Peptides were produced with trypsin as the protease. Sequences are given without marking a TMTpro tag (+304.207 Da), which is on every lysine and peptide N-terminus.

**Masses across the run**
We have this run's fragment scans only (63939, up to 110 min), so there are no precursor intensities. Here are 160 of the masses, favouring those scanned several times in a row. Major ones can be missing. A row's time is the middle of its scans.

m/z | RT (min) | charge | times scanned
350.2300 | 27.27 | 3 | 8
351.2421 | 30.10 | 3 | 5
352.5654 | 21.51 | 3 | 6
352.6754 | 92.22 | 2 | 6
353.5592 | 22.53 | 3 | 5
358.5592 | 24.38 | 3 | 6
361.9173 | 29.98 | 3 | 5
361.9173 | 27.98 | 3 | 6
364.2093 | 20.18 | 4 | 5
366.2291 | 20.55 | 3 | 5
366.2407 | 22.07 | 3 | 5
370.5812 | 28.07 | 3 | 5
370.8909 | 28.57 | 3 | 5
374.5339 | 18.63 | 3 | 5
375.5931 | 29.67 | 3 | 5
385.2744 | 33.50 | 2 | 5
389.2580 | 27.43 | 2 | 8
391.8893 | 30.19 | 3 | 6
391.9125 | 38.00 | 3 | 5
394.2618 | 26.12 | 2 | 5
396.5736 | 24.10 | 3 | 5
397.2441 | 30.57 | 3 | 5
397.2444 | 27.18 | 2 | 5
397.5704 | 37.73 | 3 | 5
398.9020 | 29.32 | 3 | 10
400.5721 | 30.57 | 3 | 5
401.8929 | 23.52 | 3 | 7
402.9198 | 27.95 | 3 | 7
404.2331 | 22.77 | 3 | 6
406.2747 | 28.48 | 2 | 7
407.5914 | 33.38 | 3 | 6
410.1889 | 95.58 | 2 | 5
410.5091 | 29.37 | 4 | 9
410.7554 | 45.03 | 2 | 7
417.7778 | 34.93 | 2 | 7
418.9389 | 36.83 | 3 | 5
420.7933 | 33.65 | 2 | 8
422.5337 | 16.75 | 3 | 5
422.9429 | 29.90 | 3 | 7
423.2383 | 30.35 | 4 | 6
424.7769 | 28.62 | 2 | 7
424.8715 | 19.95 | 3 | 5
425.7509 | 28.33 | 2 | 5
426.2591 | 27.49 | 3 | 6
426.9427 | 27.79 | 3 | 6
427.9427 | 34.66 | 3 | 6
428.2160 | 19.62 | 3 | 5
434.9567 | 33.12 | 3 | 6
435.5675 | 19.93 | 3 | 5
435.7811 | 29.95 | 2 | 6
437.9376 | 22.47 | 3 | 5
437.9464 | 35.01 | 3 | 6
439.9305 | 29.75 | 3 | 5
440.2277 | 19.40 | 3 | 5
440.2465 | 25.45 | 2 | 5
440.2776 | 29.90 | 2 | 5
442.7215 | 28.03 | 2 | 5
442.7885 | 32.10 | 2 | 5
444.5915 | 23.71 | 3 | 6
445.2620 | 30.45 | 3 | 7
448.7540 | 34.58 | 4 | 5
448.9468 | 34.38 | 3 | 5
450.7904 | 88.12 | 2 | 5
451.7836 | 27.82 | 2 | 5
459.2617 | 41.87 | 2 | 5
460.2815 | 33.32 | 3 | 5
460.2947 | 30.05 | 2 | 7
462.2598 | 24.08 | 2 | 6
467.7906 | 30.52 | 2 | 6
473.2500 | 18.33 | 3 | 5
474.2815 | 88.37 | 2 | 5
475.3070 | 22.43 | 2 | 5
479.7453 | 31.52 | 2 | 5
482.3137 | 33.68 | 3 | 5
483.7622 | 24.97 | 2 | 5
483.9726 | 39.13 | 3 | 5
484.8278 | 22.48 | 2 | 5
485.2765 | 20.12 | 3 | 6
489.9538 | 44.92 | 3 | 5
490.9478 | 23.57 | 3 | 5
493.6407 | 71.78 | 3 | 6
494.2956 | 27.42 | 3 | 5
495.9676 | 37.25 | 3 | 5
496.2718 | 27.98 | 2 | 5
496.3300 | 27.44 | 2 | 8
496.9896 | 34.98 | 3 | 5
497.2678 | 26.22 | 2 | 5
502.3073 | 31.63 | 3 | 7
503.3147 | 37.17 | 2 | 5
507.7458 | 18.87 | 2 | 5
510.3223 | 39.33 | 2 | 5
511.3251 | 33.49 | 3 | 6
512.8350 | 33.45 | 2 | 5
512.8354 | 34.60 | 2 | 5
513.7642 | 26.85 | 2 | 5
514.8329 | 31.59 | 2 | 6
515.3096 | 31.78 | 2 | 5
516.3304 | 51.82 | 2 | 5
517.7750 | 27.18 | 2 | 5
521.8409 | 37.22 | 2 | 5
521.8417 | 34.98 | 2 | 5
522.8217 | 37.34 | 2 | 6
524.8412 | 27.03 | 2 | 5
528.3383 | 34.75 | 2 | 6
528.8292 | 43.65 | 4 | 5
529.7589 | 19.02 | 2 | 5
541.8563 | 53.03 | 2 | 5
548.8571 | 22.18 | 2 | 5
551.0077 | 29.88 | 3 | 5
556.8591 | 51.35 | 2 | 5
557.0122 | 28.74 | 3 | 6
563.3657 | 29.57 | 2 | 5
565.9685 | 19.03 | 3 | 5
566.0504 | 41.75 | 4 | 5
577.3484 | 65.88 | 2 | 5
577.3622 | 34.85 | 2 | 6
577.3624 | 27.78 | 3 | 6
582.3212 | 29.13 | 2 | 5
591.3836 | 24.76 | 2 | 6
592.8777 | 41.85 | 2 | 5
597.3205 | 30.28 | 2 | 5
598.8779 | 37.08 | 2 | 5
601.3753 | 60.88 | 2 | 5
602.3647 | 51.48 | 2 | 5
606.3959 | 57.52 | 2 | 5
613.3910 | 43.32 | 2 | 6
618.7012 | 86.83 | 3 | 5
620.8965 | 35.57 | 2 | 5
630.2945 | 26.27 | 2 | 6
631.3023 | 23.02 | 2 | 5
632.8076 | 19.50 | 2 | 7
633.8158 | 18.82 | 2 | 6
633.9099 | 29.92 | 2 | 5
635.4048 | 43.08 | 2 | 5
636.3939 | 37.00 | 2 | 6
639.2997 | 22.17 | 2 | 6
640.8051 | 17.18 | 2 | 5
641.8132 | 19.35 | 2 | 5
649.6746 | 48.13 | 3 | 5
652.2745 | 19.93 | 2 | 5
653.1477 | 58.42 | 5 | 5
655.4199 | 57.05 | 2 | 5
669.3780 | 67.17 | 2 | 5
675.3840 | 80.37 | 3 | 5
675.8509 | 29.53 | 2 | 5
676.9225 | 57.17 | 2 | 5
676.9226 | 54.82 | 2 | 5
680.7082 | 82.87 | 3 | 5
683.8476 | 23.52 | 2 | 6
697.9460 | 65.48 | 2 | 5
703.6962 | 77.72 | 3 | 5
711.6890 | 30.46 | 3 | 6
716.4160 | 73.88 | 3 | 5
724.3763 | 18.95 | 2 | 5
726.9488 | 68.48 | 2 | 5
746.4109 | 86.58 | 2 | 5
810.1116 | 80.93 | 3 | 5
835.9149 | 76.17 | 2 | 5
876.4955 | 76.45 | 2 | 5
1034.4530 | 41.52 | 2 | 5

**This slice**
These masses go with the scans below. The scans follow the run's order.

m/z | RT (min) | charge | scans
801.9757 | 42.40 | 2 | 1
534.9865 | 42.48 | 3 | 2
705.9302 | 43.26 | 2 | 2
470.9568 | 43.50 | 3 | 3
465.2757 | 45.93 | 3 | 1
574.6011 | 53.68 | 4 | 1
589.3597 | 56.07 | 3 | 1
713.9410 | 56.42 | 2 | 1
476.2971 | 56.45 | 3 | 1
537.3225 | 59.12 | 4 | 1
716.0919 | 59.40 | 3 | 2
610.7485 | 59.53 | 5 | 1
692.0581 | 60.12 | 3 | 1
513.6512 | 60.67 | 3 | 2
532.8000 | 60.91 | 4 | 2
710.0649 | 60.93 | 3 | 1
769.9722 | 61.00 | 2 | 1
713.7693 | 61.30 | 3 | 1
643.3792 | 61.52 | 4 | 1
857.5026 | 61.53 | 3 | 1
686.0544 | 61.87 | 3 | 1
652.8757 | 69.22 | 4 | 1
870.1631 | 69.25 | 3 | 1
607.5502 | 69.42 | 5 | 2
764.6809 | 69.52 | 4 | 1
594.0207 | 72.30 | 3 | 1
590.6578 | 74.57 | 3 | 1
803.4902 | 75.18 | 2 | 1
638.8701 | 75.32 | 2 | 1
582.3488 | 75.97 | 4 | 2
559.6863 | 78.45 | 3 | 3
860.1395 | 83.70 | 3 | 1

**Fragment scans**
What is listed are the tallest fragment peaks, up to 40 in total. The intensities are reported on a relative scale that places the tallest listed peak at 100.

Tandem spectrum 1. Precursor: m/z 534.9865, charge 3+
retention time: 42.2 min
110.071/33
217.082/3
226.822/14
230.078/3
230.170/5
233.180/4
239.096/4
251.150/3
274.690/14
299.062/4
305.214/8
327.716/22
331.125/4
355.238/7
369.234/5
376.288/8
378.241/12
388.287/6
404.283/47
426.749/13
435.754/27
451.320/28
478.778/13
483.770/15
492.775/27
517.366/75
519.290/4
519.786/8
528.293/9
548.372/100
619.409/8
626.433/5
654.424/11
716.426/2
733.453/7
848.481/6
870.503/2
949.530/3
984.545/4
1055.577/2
Ion assignments:
451.320: y1 +K
548.372: y2 +P
274.690: y2^2+
619.409: y3 +A
733.453: y4 +N
848.481: y5 +D
949.530: y6 +T
404.283: b1 +V
517.366: b2 +I
654.424: b3 +H
327.716: b3^2+
378.241: b4^2+ +T
870.503: b5 +D
435.754: b5^2+
984.545: b6 +N
492.775: b6^2+
1055.577: b7 +A
528.293: b7^2+
716.426: y4-NH3
369.234: b4-H2O^2+
426.749: b5-H2O^2+
483.770: b6-H2O^2+
519.290: b7-H2O^2+
376.288: a1
626.433: a3
217.082: int TD
230.078: int DN
251.150: int IH
331.125: int TDN
110.071: immonium H
305.214: tag ion
Proposed peptide: VIHTDNAPK
Confidence in the match: 0.99

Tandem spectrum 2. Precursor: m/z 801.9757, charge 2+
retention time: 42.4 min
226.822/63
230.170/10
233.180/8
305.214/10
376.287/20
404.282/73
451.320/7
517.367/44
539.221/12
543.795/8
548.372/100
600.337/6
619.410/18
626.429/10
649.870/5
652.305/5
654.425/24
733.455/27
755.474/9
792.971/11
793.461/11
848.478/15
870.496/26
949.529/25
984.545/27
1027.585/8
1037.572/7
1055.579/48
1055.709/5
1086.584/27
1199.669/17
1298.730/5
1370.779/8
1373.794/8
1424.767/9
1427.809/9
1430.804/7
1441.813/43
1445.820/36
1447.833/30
The same neutral mass as scan 1, in a different charge state and at about the same time. Shared peaks include scan 1's b6, b7, y1, y2, y3, y4, y5 and y6.
Ion assignments:
451.320: y1 +K
548.372: y2 +P
619.410: y3 +A
733.455: y4 +N
848.478: y5 +D
949.529: y6 +T
1086.584: y7 +H
543.795: y7^2+
1199.669: y8 +I
600.337: y8^2+
404.282: b1 +V
517.367: b2 +I
654.425: b3 +H
755.474: b4 +T
870.496: b5 +D
984.545: b6 +N
1055.579: b7 +A
1037.572: b7-H2O
376.287: a1
626.429: a3
1027.585: a7
792.971: prec-H2O^2+
793.461: prec-NH3^2+
305.214: tag ion
Proposed peptide: VIHTDNAPK
Confidence in the match: 0.99

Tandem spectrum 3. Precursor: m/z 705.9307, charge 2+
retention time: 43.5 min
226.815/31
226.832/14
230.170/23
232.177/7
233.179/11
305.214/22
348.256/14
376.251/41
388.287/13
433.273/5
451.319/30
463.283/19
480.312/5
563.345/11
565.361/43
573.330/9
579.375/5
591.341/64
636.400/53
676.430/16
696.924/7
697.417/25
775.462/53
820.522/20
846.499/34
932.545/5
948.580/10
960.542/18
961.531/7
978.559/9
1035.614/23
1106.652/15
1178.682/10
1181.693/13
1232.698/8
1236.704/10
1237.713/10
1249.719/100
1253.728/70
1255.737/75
Ion assignments:
451.319: y1 +K
565.361: y2 +N
636.400: y3 +A
820.522: y5 +IA
948.580: y6 +Q
1035.614: y7 +S
376.251: b1 +A
463.283: b2 +S
591.341: b3 +Q
775.462: b5 +IA
846.499: b6 +A
960.542: b7 +N
573.330: b3-H2O
348.256: a1
563.345: a3
932.545: a7
696.924: prec-H2O^2+
697.417: prec-NH3^2+
305.214: tag ion
Proposed peptide: ASQIAANK
Confidence in the match: 0.99

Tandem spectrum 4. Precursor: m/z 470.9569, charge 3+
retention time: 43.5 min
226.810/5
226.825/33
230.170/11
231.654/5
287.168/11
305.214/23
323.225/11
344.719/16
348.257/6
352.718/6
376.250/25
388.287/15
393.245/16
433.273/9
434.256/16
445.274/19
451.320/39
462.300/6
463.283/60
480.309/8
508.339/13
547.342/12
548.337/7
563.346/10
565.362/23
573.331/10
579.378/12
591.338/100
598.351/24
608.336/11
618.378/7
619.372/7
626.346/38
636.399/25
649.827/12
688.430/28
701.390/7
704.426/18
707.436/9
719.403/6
The same neutral mass as scan 3, at another charge and at about the same time. The peaks in common include that scan's b1, b2, b3, y1, y2 and y3.
Ion assignments:
451.320: y1 +K
565.362: y2 +N
636.399: y3 +A
707.436: y4 +A
376.250: b1 +A
463.283: b2 +S
591.338: b3 +Q
704.426: b4 +I
548.337: y2-NH3
619.372: y3-NH3
445.274: b2-H2O
573.331: b3-H2O
348.257: a1
563.346: a3
305.214: tag ion
Proposed peptide: ASQIAANK
Confidence in the match: 0.99

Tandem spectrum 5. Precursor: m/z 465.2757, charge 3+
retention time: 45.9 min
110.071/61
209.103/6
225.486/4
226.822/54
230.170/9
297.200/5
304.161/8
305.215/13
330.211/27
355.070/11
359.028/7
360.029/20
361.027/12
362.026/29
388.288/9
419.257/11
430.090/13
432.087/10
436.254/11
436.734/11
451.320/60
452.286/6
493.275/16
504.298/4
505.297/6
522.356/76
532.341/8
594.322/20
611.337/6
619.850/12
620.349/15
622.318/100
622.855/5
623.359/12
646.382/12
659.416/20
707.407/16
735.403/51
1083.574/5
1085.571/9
Ion assignments:
451.320: y1 +K
522.356: y2 +A
659.416: y3 +H
330.211: y3^2+
436.254: b1 +M
493.275: b2 +G
622.318: b3 +E
735.403: b4 +I
436.734: b5^2+ +H
594.322: a3
707.407: a4
209.103: int HA
110.071: immonium H
305.215: tag ion
Proposed peptide: MGEIHAK
Confidence in the match: 0.99

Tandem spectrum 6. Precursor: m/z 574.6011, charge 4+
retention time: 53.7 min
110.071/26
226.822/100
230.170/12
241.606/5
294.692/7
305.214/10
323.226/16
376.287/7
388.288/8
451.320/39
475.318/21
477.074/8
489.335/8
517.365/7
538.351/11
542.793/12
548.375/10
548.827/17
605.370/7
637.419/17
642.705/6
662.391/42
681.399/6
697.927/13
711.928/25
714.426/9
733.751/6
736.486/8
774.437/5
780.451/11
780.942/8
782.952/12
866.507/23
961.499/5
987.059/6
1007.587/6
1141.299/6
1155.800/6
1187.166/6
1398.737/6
Ion assignments:
451.320: y1 +K
538.351: y2 +S
637.419: y3 +V
736.486: y4 +V
548.827: b4^2+
605.370: b5^2+ +I
662.391: b6^2+ +N
711.928: b7^2+ +V
780.451: b8^2+ +H
110.071: immonium H
305.214: tag ion
Proposed peptide: ETKEINVHVVSK
Confidence in the match: 0.99

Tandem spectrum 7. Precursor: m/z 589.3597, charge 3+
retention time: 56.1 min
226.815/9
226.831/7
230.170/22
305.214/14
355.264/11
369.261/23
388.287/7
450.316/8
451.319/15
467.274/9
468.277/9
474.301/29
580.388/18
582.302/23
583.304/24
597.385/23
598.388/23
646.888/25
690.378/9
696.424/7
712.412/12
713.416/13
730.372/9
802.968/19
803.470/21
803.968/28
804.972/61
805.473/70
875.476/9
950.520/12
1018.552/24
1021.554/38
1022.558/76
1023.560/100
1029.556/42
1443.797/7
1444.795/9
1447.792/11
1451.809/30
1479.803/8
Ion assignments:
474.301: y4
690.378: y6 +TD
1029.556: y9 +PIE
369.261: b1^2+ +K
646.888: b6^2+
696.424: b7^2+ +V
305.214: tag ion
Proposed peptide: KPIETDVLSR
Confidence in the match: 0.90

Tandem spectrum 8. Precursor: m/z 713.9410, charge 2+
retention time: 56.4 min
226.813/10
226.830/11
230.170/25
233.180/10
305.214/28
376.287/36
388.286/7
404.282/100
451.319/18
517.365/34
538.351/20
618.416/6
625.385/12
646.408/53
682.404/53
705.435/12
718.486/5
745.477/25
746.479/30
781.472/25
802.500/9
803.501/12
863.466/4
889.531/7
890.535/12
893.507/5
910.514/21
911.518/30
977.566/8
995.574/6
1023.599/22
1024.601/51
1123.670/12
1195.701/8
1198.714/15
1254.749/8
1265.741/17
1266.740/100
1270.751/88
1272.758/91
Ion assignments:
451.319: y1 +K
538.351: y2 +S
625.385: y3 +S
682.404: y4 +G
781.472: y5 +V
910.514: y6 +E
1023.599: y7 +I
404.282: b1 +V
517.365: b2 +I
646.408: b3 +E
745.477: b4 +V
802.500: b5 +G
889.531: b6 +S
376.287: a1
618.416: a3
305.214: tag ion
Proposed peptide: VIEVGSSK
Confidence in the match: 0.99

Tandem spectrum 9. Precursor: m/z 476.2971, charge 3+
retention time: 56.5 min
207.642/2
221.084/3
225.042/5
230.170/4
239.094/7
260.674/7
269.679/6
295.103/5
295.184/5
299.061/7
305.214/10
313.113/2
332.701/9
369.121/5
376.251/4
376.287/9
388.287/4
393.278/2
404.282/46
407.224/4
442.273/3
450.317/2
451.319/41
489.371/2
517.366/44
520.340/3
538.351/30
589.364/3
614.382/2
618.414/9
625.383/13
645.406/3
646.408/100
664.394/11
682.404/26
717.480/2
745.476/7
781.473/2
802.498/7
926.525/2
Same neutral mass as scan 8, at another charge and at about the same time. Shared peaks include that scan's b3, b4, b5, y1, y2, y3, y4 and y5.
Ion assignments:
451.319: y1 +K
538.351: y2 +S
269.679: y2^2+
625.383: y3 +S
682.404: y4 +G
781.473: y5 +V
404.282: b1 +V
517.366: b2 +I
646.408: b3 +E
745.476: b4 +V
802.498: b5 +G
520.340: y2-H2O
260.674: y2-H2O^2+
664.394: y4-H2O
332.701: y4-H2O^2+
376.287: a1
489.371: a2
618.414: a3
717.480: a4
305.214: tag ion
Proposed peptide: VIEVGSSK
Confidence in the match: 0.99

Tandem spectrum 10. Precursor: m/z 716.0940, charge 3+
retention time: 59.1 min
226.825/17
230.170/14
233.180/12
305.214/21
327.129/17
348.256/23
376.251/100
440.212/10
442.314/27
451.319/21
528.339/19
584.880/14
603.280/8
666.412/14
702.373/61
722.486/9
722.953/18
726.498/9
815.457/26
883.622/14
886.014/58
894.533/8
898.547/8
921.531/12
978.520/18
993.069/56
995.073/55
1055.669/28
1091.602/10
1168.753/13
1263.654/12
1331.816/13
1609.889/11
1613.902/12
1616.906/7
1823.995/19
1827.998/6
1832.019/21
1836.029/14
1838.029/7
Ion assignments:
451.319: y1 +K
883.622: y2 +K
442.314: y2^2+
1055.669: y4 +GD
528.339: y4^2+
1168.753: y5 +I
584.880: y5^2+
1331.816: y6 +Y
666.412: y6^2+
722.953: y7^2+ +I
886.014: y10^2+ +PND
376.251: b1 +A
702.373: b4 +PND
815.457: b5 +I
978.520: b6 +Y
1091.602: b7 +I
1263.654: b9 +GD
348.256: a1
327.129: int PND
440.212: int PNDI
603.280: int PNDIY
305.214: tag ion
Proposed peptide: APNDIYIGDKK
Confidence in the match: 0.99

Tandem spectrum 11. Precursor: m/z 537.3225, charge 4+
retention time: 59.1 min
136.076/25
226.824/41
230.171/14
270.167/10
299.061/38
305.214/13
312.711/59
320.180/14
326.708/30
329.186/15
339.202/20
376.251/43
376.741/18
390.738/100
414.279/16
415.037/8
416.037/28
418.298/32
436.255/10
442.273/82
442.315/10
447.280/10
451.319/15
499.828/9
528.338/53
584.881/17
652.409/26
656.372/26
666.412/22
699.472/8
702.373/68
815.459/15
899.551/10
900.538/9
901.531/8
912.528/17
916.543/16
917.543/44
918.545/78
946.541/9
The same neutral mass as scan 10, in a different charge state and at about the same time. The peaks in common include that scan's b1, b4, b5, y1, y2^2+, y4^2+, y5^2+ and y6^2+.
Ion assignments:
451.319: y1 +K
442.315: y2^2+ +K
499.828: y3^2+ +D
528.338: y4^2+ +G
584.881: y5^2+ +I
666.412: y6^2+ +Y
390.738: y8^4+ +DI
376.251: b1 +A
702.373: b4 +PND
815.459: b5 +I
136.076: immonium Y
305.214: tag ion
Proposed peptide: APNDIYIGDKK
Confidence in the match: 0.99

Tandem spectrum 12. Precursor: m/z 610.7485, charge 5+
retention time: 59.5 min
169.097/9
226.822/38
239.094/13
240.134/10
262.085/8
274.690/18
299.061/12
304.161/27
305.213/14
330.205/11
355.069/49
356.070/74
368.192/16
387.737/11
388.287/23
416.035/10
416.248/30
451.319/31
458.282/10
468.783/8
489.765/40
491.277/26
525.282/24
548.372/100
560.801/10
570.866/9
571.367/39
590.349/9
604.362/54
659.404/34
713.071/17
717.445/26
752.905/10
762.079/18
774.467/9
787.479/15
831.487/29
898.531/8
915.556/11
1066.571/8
Ion assignments:
451.319: y1 +K
548.372: y2 +P
274.690: y2^2+
915.556: y6
458.282: y6^2+
787.479: y9^2+ +PEK
491.277: b2 +GE
604.362: b3 +I
717.445: b4 +L
774.467: b5 +G
831.487: b6 +G
659.404: y3-NH3
330.205: y3-NH3^2+
898.531: y6-NH3
169.097: int PA
240.134: int PAA
262.085: int GGM(ox)
368.192: int PAAQ
305.213: tag ion
Proposed peptide: GEILGGM(ox)AAVEQPEKPAAQPK
Confidence in the match: 0.90

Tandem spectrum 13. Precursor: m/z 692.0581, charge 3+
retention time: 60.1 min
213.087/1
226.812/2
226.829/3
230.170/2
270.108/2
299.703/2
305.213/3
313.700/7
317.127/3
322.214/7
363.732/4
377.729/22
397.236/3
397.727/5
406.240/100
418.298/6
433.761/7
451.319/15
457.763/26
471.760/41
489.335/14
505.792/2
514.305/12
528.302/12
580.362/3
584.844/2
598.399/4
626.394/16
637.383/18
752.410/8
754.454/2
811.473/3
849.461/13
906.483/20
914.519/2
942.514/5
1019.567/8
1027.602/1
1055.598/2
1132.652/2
Ion assignments:
451.319: y1 +K
580.362: y2 +E
637.383: y3 +G
752.410: y4 +D
849.461: y5 +P
906.483: y6 +G
1019.567: y7 +L
1132.652: y8 +I
418.298: b1 +L
489.335: b2 +A
626.394: b3 +H
313.700: b3^2+
754.454: b4 +Q
377.729: b4^2+
811.473: b5 +G
406.240: b5^2+
942.514: b6 +M
471.760: b6^2+
1055.598: b7 +I
528.302: b7^2+
584.844: b8^2+ +L
397.236: b5-H2O^2+
397.727: b5-NH3^2+
598.399: a3
914.519: a6
1027.602: a7
213.087: int PD
270.108: int GPD
317.127: int QGM
305.213: tag ion
Proposed peptide: LAHQGMILGPDGEK
Confidence in the match: 0.99

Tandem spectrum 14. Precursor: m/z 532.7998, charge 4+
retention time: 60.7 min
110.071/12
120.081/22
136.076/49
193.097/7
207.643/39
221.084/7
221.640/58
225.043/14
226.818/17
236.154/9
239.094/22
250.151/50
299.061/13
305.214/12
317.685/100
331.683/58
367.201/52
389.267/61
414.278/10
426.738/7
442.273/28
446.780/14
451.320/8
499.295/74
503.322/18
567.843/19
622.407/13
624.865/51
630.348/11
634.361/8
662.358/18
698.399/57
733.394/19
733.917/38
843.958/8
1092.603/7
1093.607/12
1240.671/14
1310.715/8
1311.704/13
Ion assignments:
389.267: y4^2+
446.780: y5^2+ +D
503.322: y6^2+ +L
567.843: y7^2+ +E
624.865: y8^2+ +N
698.399: y9^2+ +F
733.917: y10^2+ +A
843.958: y12^2+ +GY
442.273: b1 +H
221.640: b1^2+
499.295: b2 +G
250.151: b2^2+
662.358: b3 +Y
331.683: b3^2+
733.394: b4 +A
367.201: b4^2+
414.278: a1
634.361: a3
110.071: immonium H
120.081: immonium F
136.076: immonium Y
305.214: tag ion
Proposed peptide: HGYAFNELDLGKR
Confidence in the match: 0.99

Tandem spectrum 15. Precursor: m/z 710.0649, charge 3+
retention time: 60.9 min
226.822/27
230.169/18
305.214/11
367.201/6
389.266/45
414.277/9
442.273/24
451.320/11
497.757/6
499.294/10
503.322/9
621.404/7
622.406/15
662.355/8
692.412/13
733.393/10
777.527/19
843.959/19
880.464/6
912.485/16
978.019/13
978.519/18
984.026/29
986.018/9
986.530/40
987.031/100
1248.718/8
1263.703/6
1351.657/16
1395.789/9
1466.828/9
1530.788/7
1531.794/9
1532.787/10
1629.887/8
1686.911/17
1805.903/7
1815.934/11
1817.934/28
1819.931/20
The same neutral mass as scan 14, in a different charge state and at about the same time. Recurring here: that scan's b1, b2, b3, b4, b4^2+, y4^2+, y6^2+ and y12^2+.
Ion assignments:
777.527: y4
389.266: y4^2+
503.322: y6^2+ +LD
1248.718: y8 +NE
1395.789: y9 +F
1466.828: y10 +A
1629.887: y11 +Y
1686.911: y12 +G
843.959: y12^2+
442.273: b1 +H
499.294: b2 +G
662.355: b3 +Y
733.393: b4 +A
367.201: b4^2+
880.464: b5 +F
497.757: b6^2+ +N
1351.657: b9 +ELD
414.277: a1
305.214: tag ion
Proposed peptide: HGYAFNELDLGKR
Confidence in the match: 0.99

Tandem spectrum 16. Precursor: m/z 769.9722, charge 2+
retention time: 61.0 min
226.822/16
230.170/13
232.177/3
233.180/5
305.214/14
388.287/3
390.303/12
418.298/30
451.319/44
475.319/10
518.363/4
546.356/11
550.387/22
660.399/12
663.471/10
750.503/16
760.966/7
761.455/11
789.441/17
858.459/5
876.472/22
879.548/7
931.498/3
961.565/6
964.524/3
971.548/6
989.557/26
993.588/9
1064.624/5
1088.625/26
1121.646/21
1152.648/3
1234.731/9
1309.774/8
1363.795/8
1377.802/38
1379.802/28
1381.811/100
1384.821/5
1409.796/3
Ion assignments:
451.319: y1 +K
550.387: y2 +V
663.471: y3 +L
750.503: y4 +S
879.548: y5 +E
993.588: y6 +N
1064.624: y7 +A
1121.646: y8 +G
418.298: b1 +L
475.319: b2 +G
546.356: b3 +A
660.399: b4 +N
789.441: b5 +E
876.472: b6 +S
989.557: b7 +L
1088.625: b8 +V
858.459: b6-H2O
971.548: b7-H2O
390.303: a1
518.363: a3
961.565: a7
760.966: prec-H2O^2+
761.455: prec-NH3^2+
305.214: tag ion
Proposed peptide: LGANESLVK
Confidence in the match: 0.99

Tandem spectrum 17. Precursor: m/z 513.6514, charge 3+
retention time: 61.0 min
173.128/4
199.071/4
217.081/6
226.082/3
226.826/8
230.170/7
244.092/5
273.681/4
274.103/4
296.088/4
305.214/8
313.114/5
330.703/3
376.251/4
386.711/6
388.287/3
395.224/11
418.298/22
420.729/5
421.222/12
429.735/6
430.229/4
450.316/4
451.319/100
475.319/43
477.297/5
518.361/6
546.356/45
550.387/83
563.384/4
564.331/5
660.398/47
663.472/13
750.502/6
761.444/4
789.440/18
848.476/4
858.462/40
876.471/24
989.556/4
Same neutral mass as scan 16, in a different charge state and at about the same time. The peaks in common include that scan's b4, b5, b6, b7, y1, y2, y3 and y4.
Ion assignments:
451.319: y1 +K
550.387: y2 +V
663.472: y3 +L
750.502: y4 +S
418.298: b1 +L
475.319: b2 +G
546.356: b3 +A
660.398: b4 +N
789.440: b5 +E
876.471: b6 +S
989.556: b7 +L
858.462: b6-H2O
518.361: a3
761.444: a5
848.476: a6
199.071: int ES-H2O
217.081: int ES
226.082: int NE-H2O
244.092: int NE
305.214: tag ion
Proposed peptide: LGANESLVK
Confidence in the match: 0.99

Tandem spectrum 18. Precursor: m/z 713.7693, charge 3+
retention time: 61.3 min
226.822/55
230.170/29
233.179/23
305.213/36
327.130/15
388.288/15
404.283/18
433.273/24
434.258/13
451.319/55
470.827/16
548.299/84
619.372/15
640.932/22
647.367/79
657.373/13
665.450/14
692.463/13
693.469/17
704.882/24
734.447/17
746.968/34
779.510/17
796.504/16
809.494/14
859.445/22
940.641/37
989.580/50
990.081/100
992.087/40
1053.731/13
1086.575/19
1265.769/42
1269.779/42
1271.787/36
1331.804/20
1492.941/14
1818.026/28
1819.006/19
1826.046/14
Ion assignments:
451.319: y1 +K
940.641: y3 +GK
470.827: y3^2+
1053.731: y4 +I
640.932: y6^2+ +NL
1492.941: y8 +PD
746.968: y8^2+
796.504: y9^2+ +V
433.273: b1 +Q
548.299: b2 +D
647.367: b3 +V
859.445: b5 +PD
1086.575: b7 +NL
619.372: a3
327.130: int PDN
305.213: tag ion
Proposed peptide: QDVPDNLIGKK
Confidence in the match: 0.99

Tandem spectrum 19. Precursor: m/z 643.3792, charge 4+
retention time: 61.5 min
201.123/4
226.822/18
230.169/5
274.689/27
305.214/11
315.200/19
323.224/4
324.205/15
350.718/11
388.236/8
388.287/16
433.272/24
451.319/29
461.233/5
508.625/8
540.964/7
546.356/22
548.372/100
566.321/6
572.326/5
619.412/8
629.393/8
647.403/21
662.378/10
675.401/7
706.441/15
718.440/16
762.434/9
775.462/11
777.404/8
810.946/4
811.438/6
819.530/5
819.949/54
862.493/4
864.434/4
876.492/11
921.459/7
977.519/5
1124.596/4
Ion assignments:
451.319: y1 +K
548.372: y2 +P
274.689: y2^2+
619.412: y3 +A
706.441: y4 +S
819.530: y5 +L
433.272: b1 +Q
546.356: b2 +I
647.403: b3 +T
718.440: b4 +A
775.462: b5 +G
862.493: b6 +S
977.519: b7 +D
762.434: b9^2+ +NK
819.949: b10^2+ +D
876.492: b11^2+ +I
629.393: b3-H2O
810.946: b10-H2O^2+
811.438: b10-NH3^2+
201.123: int LS
662.378: int DNK
777.404: int DNKD
305.214: tag ion
Proposed peptide: QITAGSDNKDILSAPK
Confidence in the match: 0.99

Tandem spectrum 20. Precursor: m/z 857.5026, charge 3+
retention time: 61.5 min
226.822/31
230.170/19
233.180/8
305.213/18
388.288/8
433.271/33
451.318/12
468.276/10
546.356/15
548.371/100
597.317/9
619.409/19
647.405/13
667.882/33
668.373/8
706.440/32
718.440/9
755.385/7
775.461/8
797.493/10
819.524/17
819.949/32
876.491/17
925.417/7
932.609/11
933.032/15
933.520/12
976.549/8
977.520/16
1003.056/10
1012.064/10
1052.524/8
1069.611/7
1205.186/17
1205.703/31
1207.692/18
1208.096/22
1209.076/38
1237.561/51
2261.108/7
The same neutral mass as scan 19, at another charge and at about the same time. Recurring here: that scan's b7, b10^2+, b11^2+, y1, y2, y3, y4 and y5.
Ion assignments:
451.318: y1 +K
548.371: y2 +P
619.409: y3 +A
706.440: y4 +S
819.524: y5 +L
932.609: y6 +I
797.493: y9^2+ +NKD
1069.611: y15^2+
433.271: b1 +Q
546.356: b2 +I
647.405: b3 +T
718.440: b4 +A
775.461: b5 +G
977.520: b7 +SD
819.949: b10^2+ +NKD
876.491: b11^2+ +I
933.032: b12^2+ +L
976.549: b13^2+ +S
1012.064: b14^2+ +A
1003.056: b14-H2O^2+
305.213: tag ion
Proposed peptide: QITAGSDNKDILSAPK
Confidence in the match: 0.99

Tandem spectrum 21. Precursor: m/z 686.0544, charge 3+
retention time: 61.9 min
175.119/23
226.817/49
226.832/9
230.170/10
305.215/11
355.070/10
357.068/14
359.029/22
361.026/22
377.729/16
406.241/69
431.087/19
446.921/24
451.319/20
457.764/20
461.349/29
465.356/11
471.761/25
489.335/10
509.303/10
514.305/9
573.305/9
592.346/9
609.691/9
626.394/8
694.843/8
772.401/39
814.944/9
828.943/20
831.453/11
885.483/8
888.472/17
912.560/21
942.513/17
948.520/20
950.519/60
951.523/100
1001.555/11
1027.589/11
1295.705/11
Compared with scan 13, this peptide measures about 18.01 Da lighter. Recurring here: that scan's b2, b3, b4^2+, b5^2+, b6, b6^2+ and y1. Moved by the same mass: that scan's y5 to 831.453, y6 to 888.472, y7 to 1001.555.
Ion assignments:
451.319: y1 +K
831.453: y5
888.472: y6 +G
1001.555: y7 +L
489.335: b2 +LA
626.394: b3 +H
377.729: b4^2+ +Q
406.241: b5^2+ +G
942.513: b6 +M
471.761: b6^2+
305.215: tag ion
Proposed peptide: LAHQGMILGPD(-h2o)GEK
Confidence in the match: 0.60
Other possibilities: LAHQGMILGPDGE(-h2o)K - 0.25
The site of the modification is ambiguous.

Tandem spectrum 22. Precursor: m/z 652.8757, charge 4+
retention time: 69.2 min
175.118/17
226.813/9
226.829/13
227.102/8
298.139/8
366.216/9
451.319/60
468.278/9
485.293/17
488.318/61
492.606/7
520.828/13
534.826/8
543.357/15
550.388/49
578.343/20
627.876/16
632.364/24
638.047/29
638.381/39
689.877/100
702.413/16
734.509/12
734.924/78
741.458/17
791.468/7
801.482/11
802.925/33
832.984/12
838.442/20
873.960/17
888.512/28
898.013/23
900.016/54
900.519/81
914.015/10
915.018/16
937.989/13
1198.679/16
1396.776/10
Ion assignments:
451.319: y1 +K
550.388: y2 +V
734.509: y4 +AL
468.278: b1 +Y
632.364: b5^2+
689.877: b6^2+ +D
802.925: b8^2+ +PE
838.442: b9^2+ +A
873.960: b10^2+ +A
937.989: b11^2+ +Q
298.139: int PEA
Proposed peptide: YFESKDPEAAQALVK
Confidence in the match: 0.99

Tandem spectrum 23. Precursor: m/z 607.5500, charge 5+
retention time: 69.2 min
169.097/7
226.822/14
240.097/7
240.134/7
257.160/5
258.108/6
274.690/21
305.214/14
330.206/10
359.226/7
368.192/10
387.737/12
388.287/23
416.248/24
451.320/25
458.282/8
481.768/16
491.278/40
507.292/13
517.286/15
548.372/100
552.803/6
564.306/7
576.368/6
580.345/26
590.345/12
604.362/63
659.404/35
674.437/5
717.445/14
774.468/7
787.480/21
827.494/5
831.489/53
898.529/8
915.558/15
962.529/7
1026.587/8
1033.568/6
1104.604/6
Against scan 12, this peptide measures about 15.99 Da lighter. The peaks in common include that scan's b5, b6, y1, y2, y2^2+, y6, y6^2+ and y9^2+.
Ion assignments:
451.320: y1 +K
548.372: y2 +P
274.690: y2^2+
915.558: y6
458.282: y6^2+
674.437: y7^2+ +K
787.480: y9^2+ +PE
491.278: b2 +GE
604.362: b3 +I
717.445: b4 +L
774.468: b5 +G
831.489: b6 +G
962.529: b7 +M
1033.568: b8 +A
1104.604: b9 +A
659.404: y3-NH3
330.206: y3-NH3^2+
898.529: y6-NH3
576.368: a3
169.097: int PA
240.097: int EQ-H2O
240.134: int PAA
258.108: int EQ
368.192: int PAAQ
827.494: int PEKPA
305.214: tag ion
Proposed peptide: GEILGGMAAVEQPEKPAAQPK
Confidence in the match: 0.99

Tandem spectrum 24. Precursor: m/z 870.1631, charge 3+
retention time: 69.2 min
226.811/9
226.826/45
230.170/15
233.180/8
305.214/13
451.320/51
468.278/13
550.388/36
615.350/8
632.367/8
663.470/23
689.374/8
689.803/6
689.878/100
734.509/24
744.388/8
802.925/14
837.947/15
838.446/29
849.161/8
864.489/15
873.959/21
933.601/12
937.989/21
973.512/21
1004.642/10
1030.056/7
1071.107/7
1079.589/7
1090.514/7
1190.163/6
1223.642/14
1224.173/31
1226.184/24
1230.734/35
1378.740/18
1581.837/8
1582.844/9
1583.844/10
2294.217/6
The same neutral mass as scan 22, in a different charge state and at about the same time. The peaks in common include scan 22's b6^2+, b8^2+, b9^2+, b10^2+, b11^2+, y1, y2 and y4.
Ion assignments:
451.320: y1 +K
550.388: y2 +V
663.470: y3 +L
734.509: y4 +A
933.601: y6 +AQ
1004.642: y7 +A
1230.734: y9 +PE
1071.107: y14^2+
468.278: b1 +Y
615.350: b2 +F
744.388: b3 +E
632.367: b5^2+ +SK
1378.740: b6 +D
689.878: b6^2+
802.925: b8^2+ +PE
838.446: b9^2+ +A
873.959: b10^2+ +A
937.989: b11^2+ +Q
973.512: b12^2+ +A
1030.056: b13^2+ +L
1079.589: b14^2+ +V
864.489: prec-NH3^3+
305.214: tag ion
Proposed peptide: YFESKDPEAAQALVK
Confidence in the match: 0.99

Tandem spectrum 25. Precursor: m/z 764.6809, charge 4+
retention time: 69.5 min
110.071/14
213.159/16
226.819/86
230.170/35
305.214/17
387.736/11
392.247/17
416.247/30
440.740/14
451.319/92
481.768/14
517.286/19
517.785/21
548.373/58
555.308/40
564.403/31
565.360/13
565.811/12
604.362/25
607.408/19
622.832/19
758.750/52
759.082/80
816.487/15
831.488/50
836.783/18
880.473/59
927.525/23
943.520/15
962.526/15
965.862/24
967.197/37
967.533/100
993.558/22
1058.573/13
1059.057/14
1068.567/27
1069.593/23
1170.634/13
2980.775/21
Ion assignments:
451.319: y1 +K
548.373: y2 +P
604.362: b3 +GEI
831.488: b6 +LGG
962.526: b7 +M
305.214: tag ion
Proposed peptide: GEILGGMAAVEQPEKPAAQPK with a sodium ion in place of a proton (+21.982 Da) (unlocalised)
Confidence in the match: 0.40

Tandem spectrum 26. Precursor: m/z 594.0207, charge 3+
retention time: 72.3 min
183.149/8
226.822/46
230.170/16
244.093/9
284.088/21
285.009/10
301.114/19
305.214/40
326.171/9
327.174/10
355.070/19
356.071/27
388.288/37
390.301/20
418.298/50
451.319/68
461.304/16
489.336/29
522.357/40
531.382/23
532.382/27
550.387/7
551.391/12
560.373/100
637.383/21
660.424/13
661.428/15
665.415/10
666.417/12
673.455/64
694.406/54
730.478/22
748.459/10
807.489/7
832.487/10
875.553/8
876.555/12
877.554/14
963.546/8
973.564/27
Ion assignments:
451.319: y1 +K
522.357: y2 +A
637.383: y3 +D
694.406: y4 +G
807.489: y5 +L
418.298: b1 +I
489.336: b2 +A
560.373: b3 +A
673.455: b4 +I
730.478: b5 +G
973.564: b7 +QD
390.301: a1
532.382: a3
244.093: int QD
301.114: int GQD
305.214: tag ion
Proposed peptide: IAAIGQDLGDAK
Confidence in the match: 0.99

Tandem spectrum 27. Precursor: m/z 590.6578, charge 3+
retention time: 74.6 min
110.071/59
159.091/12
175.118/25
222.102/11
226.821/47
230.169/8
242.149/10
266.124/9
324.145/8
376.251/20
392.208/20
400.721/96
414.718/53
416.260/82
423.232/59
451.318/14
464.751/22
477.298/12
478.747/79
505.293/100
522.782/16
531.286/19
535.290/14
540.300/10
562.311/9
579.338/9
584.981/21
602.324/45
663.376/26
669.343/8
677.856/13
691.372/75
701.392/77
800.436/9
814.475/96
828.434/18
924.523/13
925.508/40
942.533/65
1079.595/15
Ion assignments:
175.118: y1 +R
416.260: y3 +LQ
531.286: y4 +D
602.324: y5 +A
701.392: y6 +V
814.475: y7 +L
942.533: y8 +Q
1079.595: y9 +H
540.300: y9^2+
376.251: b1 +A
505.293: b2 +E
691.372: b3 +W
828.434: b4 +H
414.718: b4^2+
478.747: b5^2+ +Q
535.290: b6^2+ +L
677.856: b9^2+ +VAD
924.523: y8-H2O
925.508: y8-NH3
669.343: b9-NH3^2+
477.298: a2
663.376: a3
800.436: a4
584.981: prec-NH3^3+
242.149: int QL
266.124: int HQ
324.145: int WH
110.071: immonium H
159.091: immonium W
Proposed peptide: AEWHQLVADLQR
Confidence in the match: 0.99

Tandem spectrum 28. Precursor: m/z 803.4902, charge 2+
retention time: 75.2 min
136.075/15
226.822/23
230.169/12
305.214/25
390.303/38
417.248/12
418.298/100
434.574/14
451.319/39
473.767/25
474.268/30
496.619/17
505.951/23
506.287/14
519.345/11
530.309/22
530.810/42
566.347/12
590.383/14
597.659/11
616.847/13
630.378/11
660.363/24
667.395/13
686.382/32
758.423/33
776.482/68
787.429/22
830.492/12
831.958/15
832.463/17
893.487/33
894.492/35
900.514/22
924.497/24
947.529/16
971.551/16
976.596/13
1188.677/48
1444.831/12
Ion assignments:
451.319: y1 +K
566.347: y2 +D
776.482: y4 +PL
976.596: y6 +SL
1188.677: y8 +PD
418.298: b1 +I
630.378: b3 +PD
830.492: b5 +SL
390.303: a1
305.214: tag ion
Proposed peptide: IPDSLPLDK
Confidence in the match: 0.98

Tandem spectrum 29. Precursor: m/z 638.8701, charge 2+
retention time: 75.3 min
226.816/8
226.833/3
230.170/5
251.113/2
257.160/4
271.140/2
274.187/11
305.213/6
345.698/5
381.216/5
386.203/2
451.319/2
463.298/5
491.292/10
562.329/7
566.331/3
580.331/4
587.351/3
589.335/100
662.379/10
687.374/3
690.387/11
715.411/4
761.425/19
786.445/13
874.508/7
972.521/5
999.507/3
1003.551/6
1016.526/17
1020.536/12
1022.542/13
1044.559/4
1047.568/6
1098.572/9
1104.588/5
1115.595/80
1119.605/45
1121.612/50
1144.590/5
Ion assignments:
274.187: y2 +RV
587.351: y5 +ALE
715.411: y6 +Q
786.445: y7 +A
491.292: b1 +W
562.329: b2 +A
690.387: b3 +Q
761.425: b4 +A
874.508: b5 +L
1003.551: b6 +E
580.331: b7^2+ +R
257.160: y2-NH3
386.203: y3-NH3
463.298: a1
271.140: int AQA
305.213: tag ion
Proposed peptide: WAQALERV
Confidence in the match: 0.99

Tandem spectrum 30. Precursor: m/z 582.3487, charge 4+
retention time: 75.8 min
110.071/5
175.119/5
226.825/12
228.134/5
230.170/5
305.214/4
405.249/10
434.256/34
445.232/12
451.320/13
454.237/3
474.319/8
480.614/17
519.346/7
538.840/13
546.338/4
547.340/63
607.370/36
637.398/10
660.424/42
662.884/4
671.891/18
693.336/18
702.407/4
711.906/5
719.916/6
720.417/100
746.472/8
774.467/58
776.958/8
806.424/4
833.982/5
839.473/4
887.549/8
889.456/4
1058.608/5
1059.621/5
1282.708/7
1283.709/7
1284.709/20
Ion assignments:
175.119: y1 +R
474.319: y5^2+
538.840: y6^2+ +E
607.370: y7^2+ +H
405.249: y7^3+
671.891: y8^2+ +E
720.417: y9^2+ +P
480.614: y9^3+
776.958: y10^2+ +L
833.982: y11^2+ +N
434.256: b1 +E
547.340: b2 +I
660.424: b3 +L
774.467: b4 +N
887.549: b5 +L
662.884: y8-H2O^2+
711.906: y9-NH3^2+
519.346: a2
746.472: a4
228.134: int LN
110.071: immonium H
305.214: tag ion
Proposed peptide: EILNLPEHELNKLR
Confidence in the match: 0.99

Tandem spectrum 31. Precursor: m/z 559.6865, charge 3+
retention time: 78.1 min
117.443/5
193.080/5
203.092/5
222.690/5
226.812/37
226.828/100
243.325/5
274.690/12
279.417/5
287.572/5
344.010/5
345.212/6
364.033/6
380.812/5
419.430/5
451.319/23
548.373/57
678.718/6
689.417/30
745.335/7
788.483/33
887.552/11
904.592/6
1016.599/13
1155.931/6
Ion assignments:
451.319: y1 +K
548.373: y2 +P
274.690: y2^2+
689.417: b4
788.483: b5 +V
887.552: b6 +V
1016.599: b7 +E
Proposed peptide: VIN(deam)GVVELPK
Confidence in the match: 0.95

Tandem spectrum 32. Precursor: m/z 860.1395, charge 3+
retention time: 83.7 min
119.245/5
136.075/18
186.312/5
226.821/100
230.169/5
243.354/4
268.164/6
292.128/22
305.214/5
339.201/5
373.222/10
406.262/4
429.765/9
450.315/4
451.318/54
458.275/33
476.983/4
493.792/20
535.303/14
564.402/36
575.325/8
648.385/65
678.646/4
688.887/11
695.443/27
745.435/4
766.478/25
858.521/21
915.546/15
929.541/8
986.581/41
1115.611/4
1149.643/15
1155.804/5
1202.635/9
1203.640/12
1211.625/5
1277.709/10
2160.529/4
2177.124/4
Ion assignments:
451.318: y1 +K
564.402: y2 +I
695.443: y3 +M
766.478: y4 +A
929.541: y5 +Y
1115.611: y7 +GE
1202.635: y8 +S
406.262: b1 +T
535.303: b2 +E
648.385: b3 +L
745.435: b4 +P
858.521: b5 +I
915.546: b6 +G
986.581: b7 +A
1149.643: b8 +Y
1277.709: b9 +Q
268.164: int PIG
292.128: int YQ
339.201: int PIGA
136.075: immonium Y
305.214: tag ion
1203.640: y8 iso1
Proposed peptide: TELPIGAYQVSGEYAMIK
Confidence in the match: 0.60
Other possibilities: TELPLGAYQVSGEYAMIK - 0.35
Leucine and isoleucine cannot be told apart here.

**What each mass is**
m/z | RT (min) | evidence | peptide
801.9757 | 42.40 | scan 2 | VIHTDNAPK
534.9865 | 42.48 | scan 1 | VIHTDNAPK
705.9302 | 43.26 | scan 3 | ASQIAANK
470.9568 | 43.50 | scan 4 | ASQIAANK
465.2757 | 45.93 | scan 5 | MGEIHAK
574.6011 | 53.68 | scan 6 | ETKEINVHVVSK
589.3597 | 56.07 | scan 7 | KPIETDVLSR
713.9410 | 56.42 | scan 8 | VIEVGSSK
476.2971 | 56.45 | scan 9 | VIEVGSSK
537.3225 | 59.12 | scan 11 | APNDIYIGDKK
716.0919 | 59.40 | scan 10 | APNDIYIGDKK
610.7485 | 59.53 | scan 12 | GEILGGM(ox)AAVEQPEKPAAQPK
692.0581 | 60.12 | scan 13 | LAHQGMILGPDGEK
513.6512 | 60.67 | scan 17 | LGANESLVK
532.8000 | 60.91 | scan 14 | HGYAFNELDLGKR
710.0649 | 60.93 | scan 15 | HGYAFNELDLGKR
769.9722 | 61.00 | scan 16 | LGANESLVK
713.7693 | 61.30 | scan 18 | QDVPDNLIGKK
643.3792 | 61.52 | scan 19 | QITAGSDNKDILSAPK
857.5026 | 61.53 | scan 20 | QITAGSDNKDILSAPK
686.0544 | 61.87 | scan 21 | LAHQGMILGPD(-h2o)GEK (site uncertain)
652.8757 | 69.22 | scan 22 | YFESKDPEAAQALVK
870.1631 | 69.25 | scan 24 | YFESKDPEAAQALVK
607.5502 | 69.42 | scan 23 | GEILGGMAAVEQPEKPAAQPK
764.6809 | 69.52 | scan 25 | GEILGGMAAVEQPEKPAAQPK plus a sodium ion in place of a proton (+21.982 Da), site not determined (only a guess)
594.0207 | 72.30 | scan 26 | IAAIGQDLGDAK
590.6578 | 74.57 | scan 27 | AEWHQLVADLQR
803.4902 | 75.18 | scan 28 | IPDSLPLDK
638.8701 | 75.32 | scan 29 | WAQALERV
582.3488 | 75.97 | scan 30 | EILNLPEHELNKLR
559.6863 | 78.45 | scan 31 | VIN(deam)GVVELPK
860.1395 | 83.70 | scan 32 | TELPIGAYQVSGEYAMIK (I or L uncertain)